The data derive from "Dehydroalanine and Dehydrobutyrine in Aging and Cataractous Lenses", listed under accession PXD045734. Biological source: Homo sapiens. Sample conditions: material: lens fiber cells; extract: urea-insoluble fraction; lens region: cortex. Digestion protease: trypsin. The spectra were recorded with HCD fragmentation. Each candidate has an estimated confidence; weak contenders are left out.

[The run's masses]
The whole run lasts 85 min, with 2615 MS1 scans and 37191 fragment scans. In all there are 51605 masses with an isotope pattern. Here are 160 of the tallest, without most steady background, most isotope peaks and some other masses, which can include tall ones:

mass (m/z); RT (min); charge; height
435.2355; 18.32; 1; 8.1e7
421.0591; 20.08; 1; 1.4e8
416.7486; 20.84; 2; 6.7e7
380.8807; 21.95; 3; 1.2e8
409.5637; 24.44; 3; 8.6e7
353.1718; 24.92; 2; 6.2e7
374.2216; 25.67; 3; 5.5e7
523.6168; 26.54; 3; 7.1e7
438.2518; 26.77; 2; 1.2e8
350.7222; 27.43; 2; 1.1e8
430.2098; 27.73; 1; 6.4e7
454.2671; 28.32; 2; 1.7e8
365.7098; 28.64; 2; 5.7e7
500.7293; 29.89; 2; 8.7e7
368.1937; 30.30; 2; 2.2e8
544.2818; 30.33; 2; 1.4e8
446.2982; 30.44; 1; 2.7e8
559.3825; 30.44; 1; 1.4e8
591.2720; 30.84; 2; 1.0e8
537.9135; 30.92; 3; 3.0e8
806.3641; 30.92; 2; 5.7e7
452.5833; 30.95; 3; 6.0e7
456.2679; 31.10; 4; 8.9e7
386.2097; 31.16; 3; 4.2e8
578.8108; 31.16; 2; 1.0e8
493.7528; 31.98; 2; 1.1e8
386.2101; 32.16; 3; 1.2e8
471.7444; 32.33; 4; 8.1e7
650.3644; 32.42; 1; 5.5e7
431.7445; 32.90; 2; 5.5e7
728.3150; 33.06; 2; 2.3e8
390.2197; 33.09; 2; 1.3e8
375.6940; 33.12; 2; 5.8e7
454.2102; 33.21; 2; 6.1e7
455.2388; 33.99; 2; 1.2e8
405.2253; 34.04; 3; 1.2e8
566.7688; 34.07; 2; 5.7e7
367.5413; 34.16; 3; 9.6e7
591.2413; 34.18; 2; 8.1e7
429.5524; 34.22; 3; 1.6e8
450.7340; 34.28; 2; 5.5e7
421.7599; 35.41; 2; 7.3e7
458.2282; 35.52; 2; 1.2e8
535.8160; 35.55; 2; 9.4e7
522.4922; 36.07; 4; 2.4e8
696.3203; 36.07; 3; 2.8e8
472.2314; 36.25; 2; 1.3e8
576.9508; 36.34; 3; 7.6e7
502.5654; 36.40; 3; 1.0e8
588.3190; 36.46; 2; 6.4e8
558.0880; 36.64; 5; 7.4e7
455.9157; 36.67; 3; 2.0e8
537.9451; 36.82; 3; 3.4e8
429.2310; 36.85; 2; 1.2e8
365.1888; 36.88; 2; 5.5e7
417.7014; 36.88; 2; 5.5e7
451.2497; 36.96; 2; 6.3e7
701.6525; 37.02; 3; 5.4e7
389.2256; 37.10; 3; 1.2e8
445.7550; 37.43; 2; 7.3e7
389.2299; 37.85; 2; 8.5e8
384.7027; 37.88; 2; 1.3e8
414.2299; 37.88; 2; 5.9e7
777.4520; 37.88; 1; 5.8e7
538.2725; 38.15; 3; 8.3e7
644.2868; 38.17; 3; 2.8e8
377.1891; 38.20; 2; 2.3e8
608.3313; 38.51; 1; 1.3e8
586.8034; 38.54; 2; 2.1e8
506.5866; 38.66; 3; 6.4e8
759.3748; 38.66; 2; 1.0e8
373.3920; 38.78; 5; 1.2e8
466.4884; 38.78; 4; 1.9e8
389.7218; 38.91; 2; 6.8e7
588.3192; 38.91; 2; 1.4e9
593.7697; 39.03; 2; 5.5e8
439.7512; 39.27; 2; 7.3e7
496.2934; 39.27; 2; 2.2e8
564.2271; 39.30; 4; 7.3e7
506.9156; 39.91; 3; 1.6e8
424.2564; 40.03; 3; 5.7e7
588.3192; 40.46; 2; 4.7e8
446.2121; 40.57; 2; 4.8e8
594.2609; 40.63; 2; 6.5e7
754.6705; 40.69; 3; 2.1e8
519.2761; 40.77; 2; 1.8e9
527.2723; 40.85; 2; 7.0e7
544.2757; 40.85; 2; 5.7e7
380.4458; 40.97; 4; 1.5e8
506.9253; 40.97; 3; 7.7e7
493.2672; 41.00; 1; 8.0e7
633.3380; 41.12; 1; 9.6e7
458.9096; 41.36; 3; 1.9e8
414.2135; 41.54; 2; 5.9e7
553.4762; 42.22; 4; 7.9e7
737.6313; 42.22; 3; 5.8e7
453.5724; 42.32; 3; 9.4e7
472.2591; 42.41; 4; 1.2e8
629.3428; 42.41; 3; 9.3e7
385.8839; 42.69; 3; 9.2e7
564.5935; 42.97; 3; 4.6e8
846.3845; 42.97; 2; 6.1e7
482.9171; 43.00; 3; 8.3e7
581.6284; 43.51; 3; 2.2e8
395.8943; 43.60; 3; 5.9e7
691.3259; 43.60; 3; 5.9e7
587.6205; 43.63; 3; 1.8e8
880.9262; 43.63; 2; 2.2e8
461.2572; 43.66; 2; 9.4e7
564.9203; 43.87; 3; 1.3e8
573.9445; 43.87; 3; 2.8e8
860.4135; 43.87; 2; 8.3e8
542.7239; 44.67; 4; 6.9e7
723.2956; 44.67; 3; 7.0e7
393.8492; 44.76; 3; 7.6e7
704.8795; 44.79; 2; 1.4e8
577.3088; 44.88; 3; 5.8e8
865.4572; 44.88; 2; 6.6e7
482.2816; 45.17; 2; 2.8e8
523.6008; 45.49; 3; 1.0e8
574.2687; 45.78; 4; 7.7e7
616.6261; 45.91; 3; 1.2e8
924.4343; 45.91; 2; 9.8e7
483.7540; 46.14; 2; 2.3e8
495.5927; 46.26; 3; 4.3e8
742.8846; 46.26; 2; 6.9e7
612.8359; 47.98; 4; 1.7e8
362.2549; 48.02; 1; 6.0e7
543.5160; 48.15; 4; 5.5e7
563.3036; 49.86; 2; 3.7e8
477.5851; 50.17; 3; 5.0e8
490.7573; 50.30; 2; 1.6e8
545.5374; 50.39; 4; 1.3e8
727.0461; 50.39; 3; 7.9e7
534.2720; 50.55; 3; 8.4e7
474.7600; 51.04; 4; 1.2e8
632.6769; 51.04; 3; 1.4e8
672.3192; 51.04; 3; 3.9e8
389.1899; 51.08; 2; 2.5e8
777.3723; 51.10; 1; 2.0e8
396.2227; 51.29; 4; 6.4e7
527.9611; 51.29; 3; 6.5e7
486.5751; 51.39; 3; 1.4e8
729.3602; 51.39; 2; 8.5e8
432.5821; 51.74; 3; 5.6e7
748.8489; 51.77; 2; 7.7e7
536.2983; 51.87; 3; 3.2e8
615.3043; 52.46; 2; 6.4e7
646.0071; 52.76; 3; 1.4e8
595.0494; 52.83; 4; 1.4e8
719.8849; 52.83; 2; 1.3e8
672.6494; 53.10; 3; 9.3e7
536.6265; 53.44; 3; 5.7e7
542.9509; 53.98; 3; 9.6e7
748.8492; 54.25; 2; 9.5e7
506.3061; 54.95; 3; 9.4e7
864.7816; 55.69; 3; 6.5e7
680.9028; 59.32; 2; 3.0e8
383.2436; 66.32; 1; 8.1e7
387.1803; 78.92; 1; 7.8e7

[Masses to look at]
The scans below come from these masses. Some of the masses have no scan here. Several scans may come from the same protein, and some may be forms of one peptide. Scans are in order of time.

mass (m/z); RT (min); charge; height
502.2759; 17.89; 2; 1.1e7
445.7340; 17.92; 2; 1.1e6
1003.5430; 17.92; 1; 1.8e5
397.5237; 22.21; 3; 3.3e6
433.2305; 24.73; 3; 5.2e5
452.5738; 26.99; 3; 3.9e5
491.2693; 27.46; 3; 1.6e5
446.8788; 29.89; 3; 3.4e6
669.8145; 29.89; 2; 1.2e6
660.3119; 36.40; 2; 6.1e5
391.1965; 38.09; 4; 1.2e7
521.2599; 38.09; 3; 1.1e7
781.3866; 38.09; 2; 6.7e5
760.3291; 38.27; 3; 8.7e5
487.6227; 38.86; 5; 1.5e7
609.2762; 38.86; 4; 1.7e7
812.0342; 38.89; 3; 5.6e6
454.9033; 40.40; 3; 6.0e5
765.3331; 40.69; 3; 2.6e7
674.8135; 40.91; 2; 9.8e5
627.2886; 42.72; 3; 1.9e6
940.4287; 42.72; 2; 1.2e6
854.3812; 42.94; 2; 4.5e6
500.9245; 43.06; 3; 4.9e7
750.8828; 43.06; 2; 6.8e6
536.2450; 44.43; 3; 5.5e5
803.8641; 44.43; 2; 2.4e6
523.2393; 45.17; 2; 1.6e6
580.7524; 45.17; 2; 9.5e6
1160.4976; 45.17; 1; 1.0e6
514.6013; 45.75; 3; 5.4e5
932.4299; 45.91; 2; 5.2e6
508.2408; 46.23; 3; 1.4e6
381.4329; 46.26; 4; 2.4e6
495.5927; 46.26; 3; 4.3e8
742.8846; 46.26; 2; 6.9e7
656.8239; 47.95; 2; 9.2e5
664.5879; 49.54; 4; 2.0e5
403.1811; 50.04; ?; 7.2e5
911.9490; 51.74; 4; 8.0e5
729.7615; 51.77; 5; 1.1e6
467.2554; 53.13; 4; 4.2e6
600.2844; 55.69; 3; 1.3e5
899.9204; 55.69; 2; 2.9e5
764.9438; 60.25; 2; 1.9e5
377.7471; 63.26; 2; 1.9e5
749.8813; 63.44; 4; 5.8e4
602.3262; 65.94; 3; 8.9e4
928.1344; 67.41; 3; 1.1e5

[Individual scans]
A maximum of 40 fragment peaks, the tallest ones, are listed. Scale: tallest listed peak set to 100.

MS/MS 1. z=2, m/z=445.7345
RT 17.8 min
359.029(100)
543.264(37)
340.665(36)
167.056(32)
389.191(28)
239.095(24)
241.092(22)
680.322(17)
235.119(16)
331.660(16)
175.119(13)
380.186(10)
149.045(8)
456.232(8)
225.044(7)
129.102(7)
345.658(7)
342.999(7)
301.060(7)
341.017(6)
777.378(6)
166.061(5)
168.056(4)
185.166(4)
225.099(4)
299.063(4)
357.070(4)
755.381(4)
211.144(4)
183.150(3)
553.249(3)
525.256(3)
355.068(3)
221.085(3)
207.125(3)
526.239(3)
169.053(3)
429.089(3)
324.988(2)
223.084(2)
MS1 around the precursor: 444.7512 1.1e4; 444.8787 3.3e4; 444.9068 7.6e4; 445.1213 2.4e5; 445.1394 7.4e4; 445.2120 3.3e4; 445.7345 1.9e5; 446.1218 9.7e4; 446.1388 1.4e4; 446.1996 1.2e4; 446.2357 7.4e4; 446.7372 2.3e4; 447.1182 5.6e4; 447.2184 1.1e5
Call: IPHSGSHR
Probability: 99%
Fragment matches:
m/z 175.12: y1
m/z 456.23: y4
m/z 543.26: y5
m/z 680.32: y6
m/z 340.67: y6^2+
m/z 777.38: y7
m/z 389.19: y7^2+
m/z 211.14: b2
m/z 525.26: y5-18
m/z 526.24: y5-17
m/z 331.66: y6-18^2+
m/z 380.19: y7-18^2+
m/z 183.15: a2

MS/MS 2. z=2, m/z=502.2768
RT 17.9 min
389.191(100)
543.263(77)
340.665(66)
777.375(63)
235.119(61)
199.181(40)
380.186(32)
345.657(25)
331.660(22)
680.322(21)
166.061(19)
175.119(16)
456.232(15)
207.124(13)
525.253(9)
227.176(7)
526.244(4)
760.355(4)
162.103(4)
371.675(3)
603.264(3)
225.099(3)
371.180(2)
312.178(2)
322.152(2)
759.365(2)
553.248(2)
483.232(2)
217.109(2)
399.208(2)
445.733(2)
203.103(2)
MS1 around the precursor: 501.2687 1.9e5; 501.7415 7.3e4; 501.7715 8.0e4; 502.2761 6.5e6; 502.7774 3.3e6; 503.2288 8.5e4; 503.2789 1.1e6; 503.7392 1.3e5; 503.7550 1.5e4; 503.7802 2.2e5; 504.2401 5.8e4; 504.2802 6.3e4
Relative to scan 1, this peptide measures about 113.08 Da heavier. The two peak together, so the shorter may have broken off the longer in the ion source. Shared peaks include scan 1's y1, y4, y5, y6, y6^2+, y7 and y7^2+.
Call: LIPHSGSHR
Probability: 99%
Fragment matches:
m/z 175.12: y1
m/z 312.18: y2
m/z 399.21: y3
m/z 456.23: y4
m/z 543.26: y5
m/z 680.32: y6
m/z 340.67: y6^2+
m/z 777.38: y7
m/z 389.19: y7^2+
m/z 445.73: y8^2+
m/z 227.18: b2
m/z 525.25: y5-18
m/z 331.66: y6-18^2+
m/z 759.37: y7-18
m/z 760.36: y7-17
m/z 380.19: y7-18^2+
m/z 199.18: a2
m/z 207.12: internal-PH-28
m/z 225.10: internal-HS
m/z 235.12: internal-PH
m/z 322.15: internal-PHS
m/z 603.26: internal-PHSGSH

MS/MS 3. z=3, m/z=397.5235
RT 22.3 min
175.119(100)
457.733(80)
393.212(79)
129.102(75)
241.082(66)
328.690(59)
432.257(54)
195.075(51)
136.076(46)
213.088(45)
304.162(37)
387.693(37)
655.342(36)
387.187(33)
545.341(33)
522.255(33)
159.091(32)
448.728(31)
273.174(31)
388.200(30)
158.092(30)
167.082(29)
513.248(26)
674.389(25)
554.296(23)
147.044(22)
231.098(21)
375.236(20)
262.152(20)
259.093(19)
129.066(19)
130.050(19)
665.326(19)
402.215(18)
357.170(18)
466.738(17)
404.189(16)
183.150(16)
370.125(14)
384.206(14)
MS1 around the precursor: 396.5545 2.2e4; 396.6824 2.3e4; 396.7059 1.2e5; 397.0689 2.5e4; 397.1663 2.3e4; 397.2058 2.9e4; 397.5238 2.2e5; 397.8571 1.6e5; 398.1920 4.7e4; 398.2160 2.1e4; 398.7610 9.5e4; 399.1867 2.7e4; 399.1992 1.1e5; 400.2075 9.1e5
Call: EEEERWR(+0.98)R
Probability: 75%
Runners-up: EEEER(+0.98)WRR - 10%
The doubt is over which residue is modified.
Fragment matches for the first candidate:
m/z 175.12: y1
m/z 674.39: y4
m/z 402.22: y5^2+
m/z 466.74: y6^2+
m/z 259.09: b2
m/z 158.09: y1-17
m/z 393.21: y5-18^2+
m/z 457.73: y6-18^2+
m/z 522.26: y7-18^2+
m/z 241.08: b2-18
m/z 370.13: b3-18
m/z 231.10: a2
m/z 159.09: imm(W)

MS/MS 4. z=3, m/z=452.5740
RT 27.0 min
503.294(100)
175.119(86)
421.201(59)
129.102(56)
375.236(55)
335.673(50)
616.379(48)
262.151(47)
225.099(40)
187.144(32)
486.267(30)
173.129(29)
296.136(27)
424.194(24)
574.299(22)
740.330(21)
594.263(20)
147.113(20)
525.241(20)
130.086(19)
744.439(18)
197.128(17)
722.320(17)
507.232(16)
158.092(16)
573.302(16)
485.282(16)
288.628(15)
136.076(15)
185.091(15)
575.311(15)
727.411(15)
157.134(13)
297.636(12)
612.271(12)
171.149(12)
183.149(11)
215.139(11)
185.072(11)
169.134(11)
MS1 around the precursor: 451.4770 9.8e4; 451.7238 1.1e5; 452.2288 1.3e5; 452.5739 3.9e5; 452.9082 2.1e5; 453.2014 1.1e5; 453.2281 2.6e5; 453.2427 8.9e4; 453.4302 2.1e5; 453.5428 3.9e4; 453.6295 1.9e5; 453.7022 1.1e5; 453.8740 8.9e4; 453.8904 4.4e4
Call: SHAQTSQIQSIR
Probability: 99%
Fragment matches:
m/z 175.12: y1
m/z 375.24: y3
m/z 503.29: y4
m/z 616.38: y5
m/z 744.44: y6
m/z 225.10: b2
m/z 296.14: b3
m/z 424.19: b4
m/z 525.24: b5
m/z 612.27: b6
m/z 740.33: b7
m/z 158.09: y1-17
m/z 485.28: y4-18
m/z 486.27: y4-17
m/z 727.41: y6-17
m/z 507.23: b5-18
m/z 594.26: b6-18
m/z 297.64: b6-18^2+
m/z 722.32: b7-18

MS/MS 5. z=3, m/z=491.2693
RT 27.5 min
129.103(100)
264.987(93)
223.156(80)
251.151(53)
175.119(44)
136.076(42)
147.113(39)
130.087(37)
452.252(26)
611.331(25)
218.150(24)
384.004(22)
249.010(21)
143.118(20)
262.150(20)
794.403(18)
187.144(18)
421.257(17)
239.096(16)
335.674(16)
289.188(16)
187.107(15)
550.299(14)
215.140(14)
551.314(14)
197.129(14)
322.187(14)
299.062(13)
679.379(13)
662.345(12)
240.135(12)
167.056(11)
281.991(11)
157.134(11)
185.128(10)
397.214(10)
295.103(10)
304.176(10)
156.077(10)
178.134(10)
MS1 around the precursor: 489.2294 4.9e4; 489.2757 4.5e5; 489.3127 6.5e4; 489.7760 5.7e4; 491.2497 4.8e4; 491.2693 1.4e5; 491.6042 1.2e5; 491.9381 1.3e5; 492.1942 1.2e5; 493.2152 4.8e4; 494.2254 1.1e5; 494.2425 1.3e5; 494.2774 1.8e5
Call: HIAVEKDQVYAAK
Probability: 99%
Fragment matches:
m/z 147.11: y1
m/z 218.15: y2
m/z 289.19: y3
m/z 452.25: y4
m/z 551.31: y5
m/z 679.38: y6
m/z 794.40: y7
m/z 611.33: y11^2+
m/z 251.15: b2
m/z 322.19: b3
m/z 421.26: b4
m/z 550.30: b5
m/z 397.21: b7^2+
m/z 129.10: y1-18
m/z 130.09: y1-17
m/z 662.35: y6-17
m/z 304.18: b3-18
m/z 223.16: a2
m/z 157.13: internal-IA-28
m/z 185.13: internal-IA
m/z 136.08: imm(Y)

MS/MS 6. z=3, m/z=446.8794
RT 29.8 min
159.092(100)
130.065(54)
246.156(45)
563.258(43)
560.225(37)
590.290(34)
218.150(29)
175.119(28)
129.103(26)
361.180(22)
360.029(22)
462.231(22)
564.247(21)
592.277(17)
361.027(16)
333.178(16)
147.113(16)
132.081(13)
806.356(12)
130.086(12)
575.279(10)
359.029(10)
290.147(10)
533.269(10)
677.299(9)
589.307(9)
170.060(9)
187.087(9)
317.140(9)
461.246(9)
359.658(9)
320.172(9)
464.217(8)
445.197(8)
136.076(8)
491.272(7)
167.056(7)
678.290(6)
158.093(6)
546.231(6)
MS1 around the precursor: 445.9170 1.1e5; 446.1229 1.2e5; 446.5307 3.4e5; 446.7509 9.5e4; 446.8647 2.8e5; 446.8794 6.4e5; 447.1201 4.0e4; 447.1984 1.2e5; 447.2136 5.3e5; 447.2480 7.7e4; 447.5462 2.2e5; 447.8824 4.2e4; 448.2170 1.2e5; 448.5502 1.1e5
Call: RYQDWGATN(+0.98)AR
Probability: 99%
Fragment matches:
m/z 175.12: y1
m/z 246.16: y2
m/z 361.18: y3
m/z 462.23: y4
m/z 533.27: y5
m/z 590.29: y6
m/z 320.17: b2
m/z 563.26: b4
m/z 806.36: b6
m/z 158.09: y1-17
m/z 546.23: b4-17
m/z 136.08: imm(Y)
m/z 159.09: imm(W)

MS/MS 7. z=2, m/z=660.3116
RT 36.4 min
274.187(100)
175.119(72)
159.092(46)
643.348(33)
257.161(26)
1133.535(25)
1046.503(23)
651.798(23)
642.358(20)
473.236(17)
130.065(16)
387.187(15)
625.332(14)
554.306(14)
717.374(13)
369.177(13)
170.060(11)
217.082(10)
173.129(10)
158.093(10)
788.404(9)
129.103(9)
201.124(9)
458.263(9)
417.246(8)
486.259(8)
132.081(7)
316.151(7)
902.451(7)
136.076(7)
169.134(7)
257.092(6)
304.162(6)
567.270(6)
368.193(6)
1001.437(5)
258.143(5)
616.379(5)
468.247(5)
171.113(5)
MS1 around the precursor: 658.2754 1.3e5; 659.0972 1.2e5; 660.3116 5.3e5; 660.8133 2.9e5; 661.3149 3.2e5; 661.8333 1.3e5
Call: WSGSNAYHIER
Probability: 99%
Fragment matches:
m/z 175.12: y1
m/z 304.16: y2
m/z 417.25: y3
m/z 554.31: y4
m/z 717.37: y5
m/z 788.40: y6
m/z 902.45: y7
m/z 1046.50: y9
m/z 1133.54: y10
m/z 567.27: y10^2+
m/z 158.09: y1-17
m/z 651.80: parent-17^2+
m/z 136.08: imm(Y)
m/z 159.09: imm(W)

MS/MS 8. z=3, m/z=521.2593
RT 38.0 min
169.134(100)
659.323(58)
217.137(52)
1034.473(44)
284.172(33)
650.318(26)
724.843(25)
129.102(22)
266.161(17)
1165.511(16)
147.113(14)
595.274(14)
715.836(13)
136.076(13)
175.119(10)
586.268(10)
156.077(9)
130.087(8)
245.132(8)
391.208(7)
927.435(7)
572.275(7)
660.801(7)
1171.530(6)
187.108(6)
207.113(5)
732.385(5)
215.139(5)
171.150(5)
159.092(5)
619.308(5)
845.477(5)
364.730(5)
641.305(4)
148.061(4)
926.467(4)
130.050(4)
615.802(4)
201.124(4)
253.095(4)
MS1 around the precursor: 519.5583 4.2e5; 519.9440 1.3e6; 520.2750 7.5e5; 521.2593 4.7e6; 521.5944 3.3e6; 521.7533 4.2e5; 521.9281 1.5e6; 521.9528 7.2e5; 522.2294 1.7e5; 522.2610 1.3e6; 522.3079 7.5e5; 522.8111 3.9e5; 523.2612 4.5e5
Call: LMSFRPIC(+57.02)SAN(+0.98)HK
Probability: 95%
Fragment matches:
m/z 147.11: y1
m/z 284.17: y2
m/z 927.44: y8
m/z 615.80: y10^2+
m/z 659.32: y11^2+
m/z 724.84: y12^2+
m/z 245.13: b2
m/z 732.39: b6
m/z 845.48: b7
m/z 129.10: y1-18
m/z 130.09: y1-17
m/z 266.16: y2-18
m/z 650.32: y11-18^2+
m/z 715.84: y12-18^2+
m/z 217.14: a2
m/z 253.10: internal-N(+0.98)H
m/z 391.21: internal-SFR

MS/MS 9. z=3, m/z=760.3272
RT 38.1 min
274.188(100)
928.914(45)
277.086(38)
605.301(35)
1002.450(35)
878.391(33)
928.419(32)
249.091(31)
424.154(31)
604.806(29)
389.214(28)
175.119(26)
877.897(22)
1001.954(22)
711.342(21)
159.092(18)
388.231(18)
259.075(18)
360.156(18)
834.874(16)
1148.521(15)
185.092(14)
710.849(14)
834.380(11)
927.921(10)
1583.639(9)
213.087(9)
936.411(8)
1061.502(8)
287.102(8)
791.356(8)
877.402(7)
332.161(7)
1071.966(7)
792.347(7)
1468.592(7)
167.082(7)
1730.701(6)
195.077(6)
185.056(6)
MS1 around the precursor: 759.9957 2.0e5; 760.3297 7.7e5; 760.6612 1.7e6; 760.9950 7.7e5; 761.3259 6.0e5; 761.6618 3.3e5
Call: M(+15.99)EFTSSC(+57.02)PNVSERSFDN(+0.98)VR
Probability: 65%
Runners-up: M(+15.99)EFTSSC(+57.02)PN(+0.98)VSERSFDNVR - 30%
The doubt is over which residue is modified.
Fragment matches for the first candidate:
m/z 175.12: y1
m/z 274.19: y2
m/z 389.21: y3
m/z 605.30: y10^2+
m/z 710.85: y12^2+
m/z 834.38: y14^2+
m/z 877.90: y15^2+
m/z 928.42: y16^2+
m/z 1001.95: y17^2+
m/z 277.09: b2
m/z 424.15: b3
m/z 213.09: b2-64
m/z 259.08: b2-18
m/z 360.16: b3-64
m/z 249.09: a2
m/z 834.87: y14^2+ isotope
m/z 878.39: y15^2+ isotope
m/z 928.91: y16^2+ isotope
m/z 1002.45: y17^2+ isotope

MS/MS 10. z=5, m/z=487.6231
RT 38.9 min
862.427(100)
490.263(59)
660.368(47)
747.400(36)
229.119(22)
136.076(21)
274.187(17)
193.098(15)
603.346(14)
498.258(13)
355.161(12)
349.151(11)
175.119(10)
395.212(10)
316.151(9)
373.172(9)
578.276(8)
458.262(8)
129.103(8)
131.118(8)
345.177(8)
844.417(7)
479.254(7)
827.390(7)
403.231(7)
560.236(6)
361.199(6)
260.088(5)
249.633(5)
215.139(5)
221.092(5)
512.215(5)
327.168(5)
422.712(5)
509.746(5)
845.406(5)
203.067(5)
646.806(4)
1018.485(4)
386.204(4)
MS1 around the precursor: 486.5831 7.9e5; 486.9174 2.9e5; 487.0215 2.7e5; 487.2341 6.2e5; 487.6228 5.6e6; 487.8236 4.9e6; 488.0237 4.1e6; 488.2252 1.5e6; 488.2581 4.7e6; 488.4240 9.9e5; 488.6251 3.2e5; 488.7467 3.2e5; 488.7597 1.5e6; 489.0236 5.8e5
Call: GYQYILEC(+57.02)DHHGGDYKHWR
Probability: 99%
Fragment matches:
m/z 175.12: y1
m/z 361.20: y2
m/z 498.26: y3
m/z 249.63: y3^2+
m/z 395.21: y5^2+
m/z 1018.49: y8
m/z 509.75: y8^2+
m/z 578.28: y9^2+
m/z 646.81: y10^2+
m/z 221.09: b2
m/z 349.15: b3
m/z 512.22: b4
m/z 193.10: a2
m/z 136.08: imm(Y)

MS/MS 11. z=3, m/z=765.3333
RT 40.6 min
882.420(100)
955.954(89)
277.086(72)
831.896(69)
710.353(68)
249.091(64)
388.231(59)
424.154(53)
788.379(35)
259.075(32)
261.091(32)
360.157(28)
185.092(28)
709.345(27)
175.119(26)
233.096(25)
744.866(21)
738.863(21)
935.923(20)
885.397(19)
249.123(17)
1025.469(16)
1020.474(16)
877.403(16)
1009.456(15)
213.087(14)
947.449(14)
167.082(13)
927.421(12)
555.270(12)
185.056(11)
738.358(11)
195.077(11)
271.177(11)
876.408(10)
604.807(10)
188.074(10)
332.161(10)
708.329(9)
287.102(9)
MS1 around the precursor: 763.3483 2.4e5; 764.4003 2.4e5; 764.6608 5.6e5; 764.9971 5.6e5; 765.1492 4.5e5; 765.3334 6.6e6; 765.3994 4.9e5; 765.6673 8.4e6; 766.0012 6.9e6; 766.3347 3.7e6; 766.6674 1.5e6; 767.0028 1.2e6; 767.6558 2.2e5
Call: no peptide assigned

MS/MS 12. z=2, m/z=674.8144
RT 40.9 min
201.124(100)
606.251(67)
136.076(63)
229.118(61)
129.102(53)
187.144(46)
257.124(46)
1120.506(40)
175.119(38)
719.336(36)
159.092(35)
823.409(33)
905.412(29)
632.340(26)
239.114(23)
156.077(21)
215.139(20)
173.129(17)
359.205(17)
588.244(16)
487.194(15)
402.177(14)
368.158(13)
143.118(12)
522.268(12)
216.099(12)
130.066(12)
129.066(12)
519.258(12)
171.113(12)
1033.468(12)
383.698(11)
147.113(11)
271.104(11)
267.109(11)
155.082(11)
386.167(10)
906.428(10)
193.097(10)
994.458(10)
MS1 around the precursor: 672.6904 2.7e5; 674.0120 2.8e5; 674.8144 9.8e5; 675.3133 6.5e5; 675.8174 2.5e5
Call: VESGAWIGYEHT
Probability: 99%
Fragment matches:
m/z 257.12: y2
m/z 386.17: y3
m/z 606.25: y5
m/z 719.34: y6
m/z 905.41: y7
m/z 1033.47: y9
m/z 1120.51: y10
m/z 229.12: b2
m/z 239.11: y2-18
m/z 368.16: y3-18
m/z 588.24: y5-18
m/z 201.12: a2
m/z 129.07: internal-GA
m/z 143.12: internal-IG-28
m/z 171.11: internal-IG
m/z 216.10: internal-SGA
m/z 267.11: internal-EH
m/z 402.18: internal-SGAW
m/z 487.19: internal-GYEH
m/z 136.08: imm(Y)
m/z 159.09: imm(W)

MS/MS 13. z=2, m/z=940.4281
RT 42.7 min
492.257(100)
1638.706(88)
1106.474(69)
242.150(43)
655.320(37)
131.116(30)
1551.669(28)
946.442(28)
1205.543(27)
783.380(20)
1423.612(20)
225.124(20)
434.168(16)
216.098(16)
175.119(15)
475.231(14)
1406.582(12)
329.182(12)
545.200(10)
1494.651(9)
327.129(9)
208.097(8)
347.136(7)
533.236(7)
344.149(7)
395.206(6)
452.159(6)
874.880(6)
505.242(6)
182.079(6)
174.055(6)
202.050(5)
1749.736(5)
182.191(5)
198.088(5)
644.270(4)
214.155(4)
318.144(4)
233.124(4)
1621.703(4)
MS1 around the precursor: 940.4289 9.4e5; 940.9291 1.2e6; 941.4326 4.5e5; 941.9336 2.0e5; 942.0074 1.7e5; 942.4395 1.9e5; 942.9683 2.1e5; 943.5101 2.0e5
Call: IQSGAW(+31.99)VC(+57.02)YQYPGYR
Probability: 90%
Fragment matches:
m/z 175.12: y1
m/z 395.21: y3
m/z 492.26: y4
m/z 655.32: y5
m/z 783.38: y6
m/z 946.44: y7
m/z 1106.47: y8
m/z 1205.54: y9
m/z 1423.61: y10
m/z 1494.65: y11
m/z 1551.67: y12
m/z 1638.71: y13
m/z 242.15: b2
m/z 329.18: b3
m/z 475.23: y4-17
m/z 1406.58: y10-17
m/z 1749.74: y14-17
m/z 874.88: y14-18^2+
m/z 225.12: b2-17
m/z 214.16: a2
m/z 198.09: internal-QS-18
m/z 216.10: internal-QS
m/z 318.14: internal-W(+31.99)V
m/z 347.14: internal-GAW(+31.99)
m/z 434.17: internal-SGAW(+31.99)
m/z 452.16: internal-C(+57.02)YQ

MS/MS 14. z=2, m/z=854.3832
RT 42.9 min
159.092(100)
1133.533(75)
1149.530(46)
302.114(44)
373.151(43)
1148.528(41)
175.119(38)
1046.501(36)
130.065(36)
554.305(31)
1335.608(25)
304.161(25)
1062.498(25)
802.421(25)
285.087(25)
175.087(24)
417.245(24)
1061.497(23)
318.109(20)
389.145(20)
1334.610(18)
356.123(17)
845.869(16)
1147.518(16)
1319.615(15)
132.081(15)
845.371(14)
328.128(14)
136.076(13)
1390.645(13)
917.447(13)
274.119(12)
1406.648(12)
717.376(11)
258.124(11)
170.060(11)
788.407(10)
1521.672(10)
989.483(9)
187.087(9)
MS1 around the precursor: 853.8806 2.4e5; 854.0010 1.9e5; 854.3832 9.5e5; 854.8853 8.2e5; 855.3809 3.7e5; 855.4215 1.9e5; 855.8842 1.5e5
Relative to scan 7, this peptide measures about 388.14 Da heavier. Recurring here: scan 7's y1, y2, y3, y4, y6, y9 and y10.
Call: WDAW(+15.99)SGSNAYHIER
Probability: 70%
Runners-up: something unlisted - 30%
Fragment matches:
m/z 175.12: y1
m/z 304.16: y2
m/z 417.25: y3
m/z 554.31: y4
m/z 788.41: y6
m/z 989.48: y8
m/z 1046.50: y9
m/z 1133.53: y10
m/z 1335.61: y11
m/z 1406.65: y12
m/z 1521.67: y13
m/z 302.11: b2
m/z 373.15: b3
m/z 274.12: a2
m/z 845.37: parent-18^2+
m/z 845.87: parent-17^2+
m/z 389.15: internal-DAW(+15.99)
m/z 136.08: imm(Y)
m/z 159.09: imm(W)

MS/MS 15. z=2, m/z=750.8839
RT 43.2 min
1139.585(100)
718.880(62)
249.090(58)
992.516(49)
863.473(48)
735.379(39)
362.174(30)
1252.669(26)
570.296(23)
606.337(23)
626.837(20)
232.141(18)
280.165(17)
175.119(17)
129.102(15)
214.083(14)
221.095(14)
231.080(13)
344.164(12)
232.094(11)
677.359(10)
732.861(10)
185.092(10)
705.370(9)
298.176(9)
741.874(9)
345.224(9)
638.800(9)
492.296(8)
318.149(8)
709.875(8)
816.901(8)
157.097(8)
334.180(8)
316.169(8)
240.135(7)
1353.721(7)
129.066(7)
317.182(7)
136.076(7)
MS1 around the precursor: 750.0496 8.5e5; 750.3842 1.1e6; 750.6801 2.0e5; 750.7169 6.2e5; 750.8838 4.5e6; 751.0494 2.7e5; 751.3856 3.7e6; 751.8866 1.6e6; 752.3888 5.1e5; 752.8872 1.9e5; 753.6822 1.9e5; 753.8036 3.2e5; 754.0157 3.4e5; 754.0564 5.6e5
Call: M(+15.99)TIFEKENFIGR
Probability: 99%
Fragment matches:
m/z 175.12: y1
m/z 232.14: y2
m/z 345.22: y3
m/z 492.30: y4
m/z 606.34: y5
m/z 735.38: y6
m/z 863.47: y7
m/z 992.52: y8
m/z 1139.59: y9
m/z 570.30: y9^2+
m/z 1252.67: y10
m/z 626.84: y10^2+
m/z 1353.72: y11
m/z 677.36: y11^2+
m/z 249.09: b2
m/z 362.17: b3
m/z 185.09: b2-64
m/z 231.08: b2-18
m/z 298.18: b3-64
m/z 344.16: b3-18
m/z 221.10: a2
m/z 334.18: a3
m/z 718.88: parent-64^2+
m/z 741.87: parent-18^2+

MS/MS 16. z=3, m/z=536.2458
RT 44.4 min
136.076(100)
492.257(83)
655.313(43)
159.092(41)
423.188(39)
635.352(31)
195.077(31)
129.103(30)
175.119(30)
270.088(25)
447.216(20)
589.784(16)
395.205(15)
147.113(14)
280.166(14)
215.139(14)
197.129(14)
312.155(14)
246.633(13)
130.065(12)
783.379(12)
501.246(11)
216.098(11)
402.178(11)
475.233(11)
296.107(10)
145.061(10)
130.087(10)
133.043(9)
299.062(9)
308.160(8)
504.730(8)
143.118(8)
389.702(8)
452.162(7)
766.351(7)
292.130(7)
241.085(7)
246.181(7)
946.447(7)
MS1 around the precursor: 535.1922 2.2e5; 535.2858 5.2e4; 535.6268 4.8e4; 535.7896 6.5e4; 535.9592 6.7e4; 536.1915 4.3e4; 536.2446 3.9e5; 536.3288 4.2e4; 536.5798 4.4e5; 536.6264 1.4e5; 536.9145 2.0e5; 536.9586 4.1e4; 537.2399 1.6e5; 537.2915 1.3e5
Relative to scan 13, the neutral mass is about 273.13 Da lighter. Shared peaks include that scan's y1, y3, y4, y6 and y7.
Call: SGAWVC(+57.02)YQYPGYR
Probability: 99%
Fragment matches:
m/z 175.12: y1
m/z 395.21: y3
m/z 492.26: y4
m/z 246.63: y4^2+
m/z 783.38: y6
m/z 946.45: y7
m/z 145.06: b2
m/z 216.10: b3
m/z 402.18: b4
m/z 501.25: b5
m/z 475.23: y4-17
m/z 766.35: y6-17
m/z 292.13: internal-YQ
m/z 452.16: internal-C(+57.02)YQ
m/z 133.04: imm(C(cam))
m/z 136.08: imm(Y)
m/z 159.09: imm(W)

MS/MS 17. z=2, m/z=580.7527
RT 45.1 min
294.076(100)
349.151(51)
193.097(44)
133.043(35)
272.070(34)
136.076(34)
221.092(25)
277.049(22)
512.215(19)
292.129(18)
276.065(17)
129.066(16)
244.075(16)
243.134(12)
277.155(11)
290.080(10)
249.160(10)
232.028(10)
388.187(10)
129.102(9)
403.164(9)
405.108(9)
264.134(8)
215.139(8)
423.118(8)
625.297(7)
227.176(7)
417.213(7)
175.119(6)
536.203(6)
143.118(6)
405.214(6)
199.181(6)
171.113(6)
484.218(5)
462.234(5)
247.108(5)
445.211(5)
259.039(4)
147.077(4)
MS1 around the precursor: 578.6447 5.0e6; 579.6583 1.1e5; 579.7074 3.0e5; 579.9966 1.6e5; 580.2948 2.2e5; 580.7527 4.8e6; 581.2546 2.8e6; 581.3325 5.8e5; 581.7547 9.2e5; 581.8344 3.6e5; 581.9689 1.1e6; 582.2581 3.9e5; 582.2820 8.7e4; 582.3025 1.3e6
Compared with scan 10, this peptide measures about 1273.59 Da lighter. The peaks in common include scan 10's b2, b3 and b4.
Call: GYQYILEC(+57.02)D
Probability: 99%
Fragment matches:
m/z 294.08: y2
m/z 423.12: y3
m/z 536.20: y4
m/z 221.09: b2
m/z 349.15: b3
m/z 512.22: b4
m/z 625.30: b5
m/z 276.07: y2-18
m/z 405.11: y3-18
m/z 193.10: a2
m/z 484.22: a4
m/z 199.18: internal-IL-28
m/z 215.14: internal-LE-28
m/z 227.18: internal-IL
m/z 243.13: internal-LE
m/z 249.16: internal-YI-28
m/z 264.13: internal-YQ-28
m/z 272.07: internal-EC(+57.02)-18
m/z 277.16: internal-YI
m/z 290.08: internal-EC(+57.02)
m/z 292.13: internal-YQ
m/z 403.16: internal-LEC(+57.02)
m/z 405.21: internal-QYI
m/z 133.04: imm(C(cam))
m/z 136.08: imm(Y)

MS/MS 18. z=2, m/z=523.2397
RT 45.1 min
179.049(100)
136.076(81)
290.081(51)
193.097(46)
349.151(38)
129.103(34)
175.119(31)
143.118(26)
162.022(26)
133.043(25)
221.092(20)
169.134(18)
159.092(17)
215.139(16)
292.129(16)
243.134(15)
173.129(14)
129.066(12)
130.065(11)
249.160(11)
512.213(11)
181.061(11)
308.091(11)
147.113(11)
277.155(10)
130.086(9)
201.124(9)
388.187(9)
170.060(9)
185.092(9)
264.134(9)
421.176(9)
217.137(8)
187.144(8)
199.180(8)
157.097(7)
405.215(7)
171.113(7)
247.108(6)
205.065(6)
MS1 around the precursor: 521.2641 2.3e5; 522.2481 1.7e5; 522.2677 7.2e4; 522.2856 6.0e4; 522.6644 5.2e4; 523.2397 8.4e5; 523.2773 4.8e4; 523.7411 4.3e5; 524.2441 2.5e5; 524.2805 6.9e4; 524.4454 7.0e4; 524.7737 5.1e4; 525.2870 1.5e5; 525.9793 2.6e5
Against scan 17, this peptide measures about 115.03 Da lighter. The two peak together, so the shorter may have broken off the longer in the ion source. Recurring here: scan 17's b2, b3 and b4. Moved by the same mass: that scan's y2 to 179.05 (y1 here), y3 to 308.09 (y2 here), y4 to 421.18 (y3 here).
Call: GYQYILEC(+57.02)
Probability: 99%
Fragment matches:
m/z 179.05: y1
m/z 308.09: y2
m/z 421.18: y3
m/z 221.09: b2
m/z 349.15: b3
m/z 512.21: b4
m/z 290.08: y2-18
m/z 193.10: a2
m/z 215.14: internal-LE-28
m/z 243.13: internal-LE
m/z 249.16: internal-YI-28
m/z 264.13: internal-YQ-28
m/z 277.16: internal-YI
m/z 292.13: internal-YQ
m/z 405.22: internal-QYI
m/z 133.04: imm(C(cam))
m/z 136.08: imm(Y)

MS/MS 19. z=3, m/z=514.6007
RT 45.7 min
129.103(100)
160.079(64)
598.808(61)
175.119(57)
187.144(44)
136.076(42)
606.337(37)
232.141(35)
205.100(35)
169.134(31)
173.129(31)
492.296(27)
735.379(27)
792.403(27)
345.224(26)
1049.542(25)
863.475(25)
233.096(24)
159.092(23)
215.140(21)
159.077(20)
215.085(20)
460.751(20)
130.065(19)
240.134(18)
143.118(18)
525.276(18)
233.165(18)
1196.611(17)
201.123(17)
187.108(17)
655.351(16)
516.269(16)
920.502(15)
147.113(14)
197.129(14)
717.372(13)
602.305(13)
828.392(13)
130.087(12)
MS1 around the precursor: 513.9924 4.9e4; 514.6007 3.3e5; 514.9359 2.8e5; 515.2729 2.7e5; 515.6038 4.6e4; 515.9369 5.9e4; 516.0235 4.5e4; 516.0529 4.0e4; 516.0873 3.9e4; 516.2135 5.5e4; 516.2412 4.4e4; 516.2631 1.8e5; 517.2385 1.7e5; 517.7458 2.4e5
Compared with scan 15, the neutral mass is about 41.03 Da heavier. Recurring here: that scan's y1, y2, y3, y4, y5 and y6.
Call: MTIFEK(+57.02)ENFIGR
Probability: 65%
Runners-up: MTIFEKE(+57.02)NFIGR - 5%; MTIFE(+57.02)KENFIGR - 5%; something unlisted - 25%
The doubt is over which residue is modified.
Fragment matches for the first candidate:
m/z 175.12: y1
m/z 232.14: y2
m/z 345.22: y3
m/z 492.30: y4
m/z 606.34: y5
m/z 735.38: y6
m/z 920.50: y7
m/z 460.75: y7^2+
m/z 1049.54: y8
m/z 525.28: y8^2+
m/z 1196.61: y9
m/z 598.81: y9^2+
m/z 655.35: y10^2+
m/z 233.10: b2
m/z 717.37: y6-18
m/z 516.27: y8-18^2+
m/z 215.09: b2-18
m/z 205.10: a2
m/z 187.14: internal-TI-28
m/z 197.13: internal-TI-18
m/z 215.14: internal-TI

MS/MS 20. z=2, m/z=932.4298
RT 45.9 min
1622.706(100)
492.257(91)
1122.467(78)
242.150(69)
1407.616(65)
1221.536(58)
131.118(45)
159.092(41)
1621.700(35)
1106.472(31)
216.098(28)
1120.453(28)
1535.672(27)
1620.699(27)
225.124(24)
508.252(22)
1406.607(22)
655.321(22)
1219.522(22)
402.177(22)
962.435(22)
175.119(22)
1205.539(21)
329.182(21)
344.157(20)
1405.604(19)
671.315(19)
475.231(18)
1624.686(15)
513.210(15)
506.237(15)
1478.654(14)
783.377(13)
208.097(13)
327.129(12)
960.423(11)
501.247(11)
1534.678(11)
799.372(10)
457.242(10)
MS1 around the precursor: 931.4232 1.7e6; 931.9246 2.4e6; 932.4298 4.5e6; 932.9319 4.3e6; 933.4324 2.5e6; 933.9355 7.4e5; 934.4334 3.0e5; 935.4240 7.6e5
Call: not identified

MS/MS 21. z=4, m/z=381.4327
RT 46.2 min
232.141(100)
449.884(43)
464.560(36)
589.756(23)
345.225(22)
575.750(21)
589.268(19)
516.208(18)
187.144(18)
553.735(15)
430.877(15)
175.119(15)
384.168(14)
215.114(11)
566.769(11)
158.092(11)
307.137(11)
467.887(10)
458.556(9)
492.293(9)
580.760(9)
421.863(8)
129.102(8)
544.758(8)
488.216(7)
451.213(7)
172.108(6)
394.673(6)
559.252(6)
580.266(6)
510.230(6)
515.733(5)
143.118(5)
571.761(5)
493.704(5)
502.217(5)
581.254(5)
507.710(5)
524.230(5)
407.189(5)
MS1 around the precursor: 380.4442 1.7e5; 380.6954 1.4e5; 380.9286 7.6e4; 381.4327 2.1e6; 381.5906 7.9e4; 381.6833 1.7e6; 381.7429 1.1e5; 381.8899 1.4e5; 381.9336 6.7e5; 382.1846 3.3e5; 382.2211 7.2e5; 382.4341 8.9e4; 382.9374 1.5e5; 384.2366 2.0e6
Against scan 15, this peptide measures about 21.95 Da heavier. The peaks in common include that scan's y1, y2, y3 and y4.
Call: MTIFEKENFIGR, carrying a calcium ion in place of two protons (+37.947 Da) at an undetermined site
Probability: 90%
Fragment matches:
m/z 175.12: y1
m/z 232.14: y2
m/z 345.23: y3
m/z 492.29: y4
m/z 451.21: y7^2+
m/z 515.73: y8^2+
m/z 589.27: y9^2+
m/z 430.88: y10^3+
m/z 464.56: y11^3+
m/z 516.21: b8^2+
m/z 158.09: y1-17
m/z 215.11: y2-17
m/z 580.27: y9-18^2+
m/z 580.76: y9-17^2+

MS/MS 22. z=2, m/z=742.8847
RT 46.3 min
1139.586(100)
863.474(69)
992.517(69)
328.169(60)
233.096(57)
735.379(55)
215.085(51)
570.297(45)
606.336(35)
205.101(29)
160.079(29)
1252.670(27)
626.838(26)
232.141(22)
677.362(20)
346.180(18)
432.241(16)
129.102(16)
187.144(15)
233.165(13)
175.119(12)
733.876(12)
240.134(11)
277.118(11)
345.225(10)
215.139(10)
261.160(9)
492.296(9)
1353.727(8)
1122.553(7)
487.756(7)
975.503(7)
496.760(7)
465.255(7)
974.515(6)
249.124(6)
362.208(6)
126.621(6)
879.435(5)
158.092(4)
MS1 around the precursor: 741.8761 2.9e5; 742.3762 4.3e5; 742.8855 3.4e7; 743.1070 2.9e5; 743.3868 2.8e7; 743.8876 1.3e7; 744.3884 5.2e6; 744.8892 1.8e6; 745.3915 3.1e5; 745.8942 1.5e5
Against scan 15, this peptide measures about 16.00 Da lighter. Recurring here: that scan's y7, y8, y9, y9^2+, y10, y10^2+, y11 and y11^2+. Moved by the same mass: scan 15's b2 to 233.10, b3 to 346.18.
Call: MTIFEKENFIGR
Probability: 99%
Fragment matches:
m/z 175.12: y1
m/z 232.14: y2
m/z 345.23: y3
m/z 492.30: y4
m/z 606.34: y5
m/z 735.38: y6
m/z 863.47: y7
m/z 432.24: y7^2+
m/z 992.52: y8
m/z 496.76: y8^2+
m/z 1139.59: y9
m/z 570.30: y9^2+
m/z 1252.67: y10
m/z 626.84: y10^2+
m/z 1353.73: y11
m/z 677.36: y11^2+
m/z 233.10: b2
m/z 346.18: b3
m/z 879.44: b7
m/z 158.09: y1-17
m/z 974.52: y8-18
m/z 487.76: y8-18^2+
m/z 1122.55: y9-17
m/z 215.09: b2-18
m/z 328.17: b3-18
m/z 205.10: a2
m/z 733.88: parent-18^2+
m/z 187.14: internal-TI-28
m/z 215.14: internal-TI
m/z 233.17: internal-IF-28
m/z 249.12: internal-FE-28
m/z 261.16: internal-IF
m/z 277.12: internal-FE
m/z 362.21: internal-TIF

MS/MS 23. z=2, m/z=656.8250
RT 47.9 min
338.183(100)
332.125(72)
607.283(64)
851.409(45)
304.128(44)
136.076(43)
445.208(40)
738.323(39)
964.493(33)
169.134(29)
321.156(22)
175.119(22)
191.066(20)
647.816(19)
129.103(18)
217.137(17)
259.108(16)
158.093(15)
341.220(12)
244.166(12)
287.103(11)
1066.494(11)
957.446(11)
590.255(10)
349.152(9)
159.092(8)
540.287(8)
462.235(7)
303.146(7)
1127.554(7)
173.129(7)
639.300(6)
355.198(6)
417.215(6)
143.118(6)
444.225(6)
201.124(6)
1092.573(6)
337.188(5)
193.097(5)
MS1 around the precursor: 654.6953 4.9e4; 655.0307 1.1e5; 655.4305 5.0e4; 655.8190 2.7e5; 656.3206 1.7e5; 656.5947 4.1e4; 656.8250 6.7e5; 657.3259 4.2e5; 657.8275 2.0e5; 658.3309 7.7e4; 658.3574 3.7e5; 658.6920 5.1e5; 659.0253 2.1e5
Call: (+57.02)-QYLLMPGDYR
Probability: 40%
Runners-up: something unlisted - 60%
Fragment matches:
m/z 175.12: y1
m/z 338.18: y2
m/z 607.28: y5
m/z 738.32: y6
m/z 851.41: y7
m/z 964.49: y8
m/z 1127.55: y9
m/z 349.15: b2
m/z 462.24: b3
m/z 590.26: y5-17
m/z 332.13: b2-17
m/z 444.23: b3-18
m/z 445.21: b3-17
m/z 957.45: b8-18
m/z 158.09: a1
m/z 321.16: a2
m/z 647.82: parent-18^2+
m/z 136.08: imm(Y)

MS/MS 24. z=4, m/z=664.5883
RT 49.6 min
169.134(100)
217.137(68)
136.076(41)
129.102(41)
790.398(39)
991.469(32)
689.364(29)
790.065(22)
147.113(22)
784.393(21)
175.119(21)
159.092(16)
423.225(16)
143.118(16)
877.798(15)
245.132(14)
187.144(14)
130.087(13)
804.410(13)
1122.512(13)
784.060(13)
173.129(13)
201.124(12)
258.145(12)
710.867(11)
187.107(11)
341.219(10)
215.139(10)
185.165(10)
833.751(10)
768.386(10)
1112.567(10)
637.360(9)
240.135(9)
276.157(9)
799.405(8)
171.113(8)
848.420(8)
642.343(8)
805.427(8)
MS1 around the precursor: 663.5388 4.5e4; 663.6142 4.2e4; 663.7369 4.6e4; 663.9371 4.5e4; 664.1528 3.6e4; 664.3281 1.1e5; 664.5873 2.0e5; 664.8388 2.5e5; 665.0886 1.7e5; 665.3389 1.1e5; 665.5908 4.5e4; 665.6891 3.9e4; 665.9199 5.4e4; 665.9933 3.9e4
Call: LMSFRPIC(+57.02)SANHKESKMTIFEK picked at isotope +1
Probability: 75%
Runners-up: LMSFRPIC(+57.02)SAN(+0.98)HKESKMTIFEK - 15%
Deamidation and a 13C precursor both add about 1 Da.
Fragment matches for the first candidate:
m/z 147.11: y1
m/z 276.16: y2
m/z 423.23: y3
m/z 637.36: y5
m/z 1112.57: y9
m/z 689.36: y11^2+
m/z 245.13: b2
m/z 129.10: y1-18
m/z 130.09: y1-17
m/z 258.15: y2-18
m/z 217.14: a2

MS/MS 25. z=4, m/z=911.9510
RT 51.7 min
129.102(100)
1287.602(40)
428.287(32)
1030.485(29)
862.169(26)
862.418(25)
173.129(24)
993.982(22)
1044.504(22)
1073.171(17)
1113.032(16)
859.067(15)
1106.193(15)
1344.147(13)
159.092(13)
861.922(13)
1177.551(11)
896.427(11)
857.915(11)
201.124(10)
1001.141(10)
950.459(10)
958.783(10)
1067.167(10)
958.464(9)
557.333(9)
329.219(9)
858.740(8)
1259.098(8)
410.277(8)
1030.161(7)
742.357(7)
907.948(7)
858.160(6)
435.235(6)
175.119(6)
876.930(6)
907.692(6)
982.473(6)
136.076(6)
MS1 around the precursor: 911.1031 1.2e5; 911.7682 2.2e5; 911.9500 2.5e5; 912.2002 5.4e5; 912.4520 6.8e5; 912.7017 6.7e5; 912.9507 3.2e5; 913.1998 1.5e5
Call: SLKVESGAWIGYEHTSFC(+57.02)GQQFILERGEYPR
Probability: 99%
Fragment matches:
m/z 175.12: y1
m/z 435.24: y3
m/z 876.93: y14^2+
m/z 950.46: y15^2+
m/z 993.98: y16^2+
m/z 1044.50: y17^2+
m/z 1113.03: y18^2+
m/z 742.36: y18^3+
m/z 1177.55: y19^2+
m/z 1259.10: y20^2+
m/z 1287.60: y21^2+
m/z 858.74: y21^3+
m/z 1344.15: y22^2+
m/z 896.43: y22^3+
m/z 958.46: y23^3+
m/z 1001.14: y25^3+
m/z 1030.16: y26^3+
m/z 1073.17: y27^3+
m/z 1106.19: y28^3+
m/z 861.92: y29^4+
m/z 201.12: b2
m/z 329.22: b3
m/z 428.29: b4
m/z 557.33: b5
m/z 410.28: b4-18
m/z 173.13: a2
m/z 907.69: parent-17^4+
m/z 136.08: imm(Y)
m/z 159.09: imm(W)
m/z 859.07: y21^3+ isotope
m/z 862.17: y29^4+ isotope
m/z 862.42: y29^4+ 2nd isotope
m/z 907.95: parent-17^4+ isotope

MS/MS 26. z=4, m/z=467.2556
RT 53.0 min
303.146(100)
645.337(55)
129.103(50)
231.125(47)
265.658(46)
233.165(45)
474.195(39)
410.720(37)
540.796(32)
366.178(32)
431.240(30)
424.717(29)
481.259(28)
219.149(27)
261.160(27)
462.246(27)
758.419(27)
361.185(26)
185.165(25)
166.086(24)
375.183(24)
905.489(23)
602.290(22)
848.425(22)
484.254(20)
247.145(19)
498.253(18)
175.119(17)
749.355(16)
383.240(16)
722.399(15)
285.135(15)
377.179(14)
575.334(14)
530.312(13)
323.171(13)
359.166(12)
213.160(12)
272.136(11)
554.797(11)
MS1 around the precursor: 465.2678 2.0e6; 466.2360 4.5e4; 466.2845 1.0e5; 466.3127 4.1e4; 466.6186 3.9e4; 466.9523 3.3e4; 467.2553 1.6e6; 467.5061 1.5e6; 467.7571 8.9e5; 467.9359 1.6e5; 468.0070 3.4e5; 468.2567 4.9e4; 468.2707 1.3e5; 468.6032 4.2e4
Call: none found

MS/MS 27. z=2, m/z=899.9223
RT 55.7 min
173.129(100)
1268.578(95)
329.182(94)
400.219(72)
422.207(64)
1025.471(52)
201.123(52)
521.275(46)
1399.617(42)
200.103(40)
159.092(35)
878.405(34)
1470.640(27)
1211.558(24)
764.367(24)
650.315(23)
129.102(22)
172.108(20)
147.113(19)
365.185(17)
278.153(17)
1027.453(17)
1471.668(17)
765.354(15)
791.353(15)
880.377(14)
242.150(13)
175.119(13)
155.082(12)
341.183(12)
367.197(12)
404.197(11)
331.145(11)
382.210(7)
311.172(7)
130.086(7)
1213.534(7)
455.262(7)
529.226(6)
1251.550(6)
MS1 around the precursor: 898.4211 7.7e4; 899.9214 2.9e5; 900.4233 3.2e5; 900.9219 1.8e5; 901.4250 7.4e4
Call: SLQAMGWFNNEVGSMK
Probability: 99%
Fragment matches:
m/z 147.11: y1
m/z 278.15: y2
m/z 365.19: y3
m/z 422.21: y4
m/z 521.28: y5
m/z 650.32: y6
m/z 764.37: y7
m/z 878.41: y8
m/z 1025.47: y9
m/z 1211.56: y10
m/z 1268.58: y11
m/z 1399.62: y12
m/z 1470.64: y13
m/z 201.12: b2
m/z 329.18: b3
m/z 400.22: b4
m/z 129.10: y1-18
m/z 130.09: y1-17
m/z 404.20: y4-18
m/z 1251.55: y11-17
m/z 311.17: b3-18
m/z 382.21: b4-18
m/z 173.13: a2
m/z 172.11: internal-QA-28
m/z 200.10: internal-QA
m/z 242.15: internal-LQ
m/z 331.15: internal-QAM
m/z 159.09: imm(W)

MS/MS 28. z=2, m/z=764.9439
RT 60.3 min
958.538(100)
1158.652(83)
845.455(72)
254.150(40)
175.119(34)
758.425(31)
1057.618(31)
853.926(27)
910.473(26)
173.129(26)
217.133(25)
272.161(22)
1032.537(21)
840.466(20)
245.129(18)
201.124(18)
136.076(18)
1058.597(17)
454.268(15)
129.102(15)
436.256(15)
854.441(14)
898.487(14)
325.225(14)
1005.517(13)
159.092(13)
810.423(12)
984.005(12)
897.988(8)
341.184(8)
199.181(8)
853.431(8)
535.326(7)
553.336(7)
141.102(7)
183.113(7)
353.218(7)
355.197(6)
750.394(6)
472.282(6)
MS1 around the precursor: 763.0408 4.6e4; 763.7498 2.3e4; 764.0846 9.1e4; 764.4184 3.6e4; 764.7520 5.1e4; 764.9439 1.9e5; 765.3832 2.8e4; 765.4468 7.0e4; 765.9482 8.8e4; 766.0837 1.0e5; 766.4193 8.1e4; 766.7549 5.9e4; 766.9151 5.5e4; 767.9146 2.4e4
Call: LGTVTVISPLELMR
Probability: 99%
Fragment matches:
m/z 175.12: y1
m/z 758.43: y6
m/z 845.46: y7
m/z 958.54: y8
m/z 1057.62: y9
m/z 1158.65: y10
m/z 272.16: b3
m/z 472.28: b5
m/z 254.15: b3-18
m/z 353.22: b4-18
m/z 454.27: b5-18
m/z 553.34: b6-18
m/z 173.13: internal-TV-28
m/z 183.11: internal-TV-18
m/z 201.12: internal-TV

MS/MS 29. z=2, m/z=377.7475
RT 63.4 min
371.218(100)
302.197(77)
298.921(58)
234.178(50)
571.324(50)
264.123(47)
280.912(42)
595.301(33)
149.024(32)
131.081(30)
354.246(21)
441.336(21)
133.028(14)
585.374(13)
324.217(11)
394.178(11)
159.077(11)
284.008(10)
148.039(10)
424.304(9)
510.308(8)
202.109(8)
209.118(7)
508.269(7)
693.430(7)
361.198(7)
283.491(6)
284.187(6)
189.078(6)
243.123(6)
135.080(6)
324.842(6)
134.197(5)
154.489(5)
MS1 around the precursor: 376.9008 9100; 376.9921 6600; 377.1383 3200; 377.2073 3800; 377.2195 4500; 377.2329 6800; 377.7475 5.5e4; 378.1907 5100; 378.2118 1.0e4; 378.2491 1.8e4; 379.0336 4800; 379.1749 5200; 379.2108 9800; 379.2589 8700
Call: not identified

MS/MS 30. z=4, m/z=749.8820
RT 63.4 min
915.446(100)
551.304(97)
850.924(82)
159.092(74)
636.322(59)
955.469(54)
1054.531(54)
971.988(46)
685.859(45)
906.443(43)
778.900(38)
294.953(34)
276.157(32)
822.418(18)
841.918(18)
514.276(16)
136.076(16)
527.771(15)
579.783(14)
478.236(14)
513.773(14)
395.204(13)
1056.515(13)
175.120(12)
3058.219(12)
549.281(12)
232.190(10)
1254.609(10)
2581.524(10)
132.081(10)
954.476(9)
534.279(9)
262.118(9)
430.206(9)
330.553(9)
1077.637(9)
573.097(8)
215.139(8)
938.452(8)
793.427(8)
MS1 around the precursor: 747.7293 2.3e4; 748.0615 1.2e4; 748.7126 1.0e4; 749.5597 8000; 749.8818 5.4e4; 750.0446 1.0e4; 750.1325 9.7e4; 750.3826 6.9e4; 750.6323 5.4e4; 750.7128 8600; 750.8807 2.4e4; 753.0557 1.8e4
Call: FNEIHSLNVLEGSWVLYELSN(+0.98)YRGR
Probability: 98%
Fragment matches:
m/z 175.12: y1
m/z 551.30: y4
m/z 276.16: y4^2+
m/z 579.78: y9^2+
m/z 636.32: y10^2+
m/z 685.86: y11^2+
m/z 778.90: y12^2+
m/z 822.42: y13^2+
m/z 850.92: y14^2+
m/z 915.45: y15^2+
m/z 971.99: y16^2+
m/z 262.12: b2
m/z 955.47: b8
m/z 478.24: b8^2+
m/z 1054.53: b9
m/z 527.77: b9^2+
m/z 534.28: y4-17
m/z 1254.61: y10-17
m/z 841.92: y14-18^2+
m/z 906.44: y15-18^2+
m/z 136.08: imm(Y)
m/z 159.09: imm(W)

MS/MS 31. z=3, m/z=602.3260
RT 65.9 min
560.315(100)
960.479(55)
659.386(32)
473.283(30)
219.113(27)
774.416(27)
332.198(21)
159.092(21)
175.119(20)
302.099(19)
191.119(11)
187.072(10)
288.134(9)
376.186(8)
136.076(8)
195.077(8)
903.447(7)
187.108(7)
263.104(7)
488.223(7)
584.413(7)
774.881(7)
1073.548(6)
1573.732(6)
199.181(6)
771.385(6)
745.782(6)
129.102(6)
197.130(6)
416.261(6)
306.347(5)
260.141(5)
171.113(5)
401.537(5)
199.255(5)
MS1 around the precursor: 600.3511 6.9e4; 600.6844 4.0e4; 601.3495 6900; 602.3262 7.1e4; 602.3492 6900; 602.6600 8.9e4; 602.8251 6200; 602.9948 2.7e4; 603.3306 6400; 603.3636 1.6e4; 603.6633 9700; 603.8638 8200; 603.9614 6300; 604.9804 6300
Call: FALITWIGEN(+0.98)VSGLQR
Probability: 99%
Fragment matches:
m/z 175.12: y1
m/z 416.26: y3
m/z 473.28: y4
m/z 560.32: y5
m/z 659.39: y6
m/z 774.42: y7
m/z 903.45: y8
m/z 960.48: y9
m/z 1073.55: y10
m/z 219.11: b2
m/z 332.20: b3
m/z 191.12: a2
m/z 171.11: internal-IG
m/z 187.07: internal-GE
m/z 187.11: internal-VS
m/z 260.14: internal-TW-28
m/z 288.13: internal-TW
m/z 302.10: internal-GEN(+0.98)
m/z 159.09: imm(W)

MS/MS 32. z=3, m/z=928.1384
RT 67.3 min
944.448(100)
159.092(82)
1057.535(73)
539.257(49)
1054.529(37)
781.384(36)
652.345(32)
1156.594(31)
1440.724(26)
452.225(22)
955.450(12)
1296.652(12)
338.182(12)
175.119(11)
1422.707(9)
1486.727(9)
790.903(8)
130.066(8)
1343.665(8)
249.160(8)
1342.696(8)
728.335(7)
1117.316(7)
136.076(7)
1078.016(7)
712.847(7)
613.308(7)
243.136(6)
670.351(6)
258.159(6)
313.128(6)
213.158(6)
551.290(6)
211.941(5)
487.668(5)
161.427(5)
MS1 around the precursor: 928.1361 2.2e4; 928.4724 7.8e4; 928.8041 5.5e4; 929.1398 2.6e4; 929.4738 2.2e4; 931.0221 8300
Against scan 30, this peptide measures about 214.11 Da lighter. The peaks in common include scan 30's b8, b9 and y1.
Call: FNEIHSLNVLEGSWVLYELSNYR
Probability: 99%
Fragment matches:
m/z 175.12: y1
m/z 338.18: y2
m/z 452.23: y3
m/z 539.26: y4
m/z 652.35: y5
m/z 781.38: y6
m/z 944.45: y7
m/z 1057.54: y8
m/z 1156.59: y9
m/z 1342.70: y10
m/z 1486.73: y12
m/z 728.34: b6
m/z 955.45: b8
m/z 1054.53: b9
m/z 1296.65: b11
m/z 1440.72: b13
m/z 1422.71: b13-18
m/z 213.16: internal-VL
m/z 243.14: internal-EI
m/z 136.08: imm(Y)
m/z 159.09: imm(W)

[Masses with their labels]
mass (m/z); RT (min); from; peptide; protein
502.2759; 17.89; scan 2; LIPHSGSHR; CRYGD
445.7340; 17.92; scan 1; IPHSGSHR; CRYGD
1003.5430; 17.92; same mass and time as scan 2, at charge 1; LIPHSGSHR; CRYGD
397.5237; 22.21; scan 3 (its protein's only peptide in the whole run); EEEERWR(+0.98)R (site uncertain); FNBP4 (rests on one peptide)
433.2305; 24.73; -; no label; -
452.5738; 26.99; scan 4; SHAQTSQIQSIR; CRYBA1
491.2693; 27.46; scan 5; HIAVEKDQVYAAK; TDRD7
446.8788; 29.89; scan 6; RYQDWGATN(+0.98)AR; CRYGD
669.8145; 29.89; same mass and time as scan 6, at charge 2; RYQDWGATN(+0.98)AR; CRYGD
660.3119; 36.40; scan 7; WSGSNAYHIER; CRYBA1
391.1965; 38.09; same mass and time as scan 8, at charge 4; LMSFRPIC(+57.02)SAN(+0.98)HK; CRYBA1
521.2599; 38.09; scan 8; LMSFRPIC(+57.02)SAN(+0.98)HK; CRYBA1
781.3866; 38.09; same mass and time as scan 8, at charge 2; LMSFRPIC(+57.02)SAN(+0.98)HK; CRYBA1
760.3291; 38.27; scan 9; M(+15.99)EFTSSC(+57.02)PNVSERSFDN(+0.98)VR (site uncertain); CRYBA1
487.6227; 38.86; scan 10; GYQYILEC(+57.02)DHHGGDYKHWR; CRYBA1
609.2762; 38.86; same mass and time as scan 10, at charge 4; GYQYILEC(+57.02)DHHGGDYKHWR; CRYBA1
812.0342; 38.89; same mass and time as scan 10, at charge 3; GYQYILEC(+57.02)DHHGGDYKHWR; CRYBA1
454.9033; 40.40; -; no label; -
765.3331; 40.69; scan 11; no label; -
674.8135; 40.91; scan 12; VESGAWIGYEHT; CRYBA1
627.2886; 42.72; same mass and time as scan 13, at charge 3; IQSGAW(+31.99)VC(+57.02)YQYPGYR; CRYBA1
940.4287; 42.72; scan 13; IQSGAW(+31.99)VC(+57.02)YQYPGYR; CRYBA1
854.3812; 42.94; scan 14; WDAW(+15.99)SGSNAYHIER (uncertain); CRYBA1, if the peptide is right
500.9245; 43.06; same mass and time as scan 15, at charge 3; M(+15.99)TIFEKENFIGR; CRYBA1
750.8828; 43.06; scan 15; M(+15.99)TIFEKENFIGR; CRYBA1
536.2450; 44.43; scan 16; SGAWVC(+57.02)YQYPGYR; CRYBA1
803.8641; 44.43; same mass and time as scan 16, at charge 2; SGAWVC(+57.02)YQYPGYR; CRYBA1
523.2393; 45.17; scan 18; GYQYILEC(+57.02); CRYBA1
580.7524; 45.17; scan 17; GYQYILEC(+57.02)D; CRYBA1
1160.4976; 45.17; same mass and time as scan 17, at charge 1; GYQYILEC(+57.02)D; CRYBA1
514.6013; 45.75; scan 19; MTIFEK(+57.02)ENFIGR (uncertain); CRYBA1, if the peptide is right
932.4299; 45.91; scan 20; no label; -
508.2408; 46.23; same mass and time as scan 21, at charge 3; MTIFEKENFIGR + a calcium ion in place of two protons (+37.947 Da) (site open); CRYBA1
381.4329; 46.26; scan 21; MTIFEKENFIGR with a calcium ion in place of two protons (+37.947 Da); the site is not settled; CRYBA1
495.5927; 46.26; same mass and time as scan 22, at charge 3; MTIFEKENFIGR; CRYBA1
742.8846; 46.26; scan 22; MTIFEKENFIGR; CRYBA1
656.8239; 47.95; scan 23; (+57.02)-QYLLMPGDYR (only a guess); CRYGD, if the peptide is right
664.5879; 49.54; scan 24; LMSFRPIC(+57.02)SANHKESKMTIFEK picked at isotope +1 (uncertain); CRYBA1
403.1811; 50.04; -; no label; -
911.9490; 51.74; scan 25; SLKVESGAWIGYEHTSFC(+57.02)GQQFILERGEYPR; CRYBA1
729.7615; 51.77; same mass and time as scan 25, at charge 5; SLKVESGAWIGYEHTSFC(+57.02)GQQFILERGEYPR; CRYBA1
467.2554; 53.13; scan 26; no label; -
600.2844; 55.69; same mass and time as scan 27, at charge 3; SLQAMGWFNNEVGSMK; CRYBA1
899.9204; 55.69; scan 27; SLQAMGWFNNEVGSMK; CRYBA1
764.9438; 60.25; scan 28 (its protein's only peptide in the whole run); LGTVTVISPLELMR; SLC25A39 (rests on one peptide)
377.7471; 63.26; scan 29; no label; -
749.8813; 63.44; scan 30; FNEIHSLNVLEGSWVLYELSN(+0.98)YRGR; CRYGD
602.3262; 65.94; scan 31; FALITWIGEN(+0.98)VSGLQR; COTL1
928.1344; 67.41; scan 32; FNEIHSLNVLEGSWVLYELSNYR; CRYGD

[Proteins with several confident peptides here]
- Scans 1, 2, 6, 30 and 32: 5 peptides of Gamma-crystallin D (CRYGD, P07320). These scans cover residues 81-89, 118-142 and 153-163 of its 174 residues. Scan 23 may belong here too.
- Scans 4, 7, 8, 9, 10, 12, 13, 15, 16, 17, 18, 21, 22, 24, 25 and 27: 14 peptides of Beta-crystallin A3 (CRYBA1, P05813). These scans cover residues 46-95, 99-137, 147-196 and 200-211 of its 215 residues. Scans 14 and 19 may belong here too.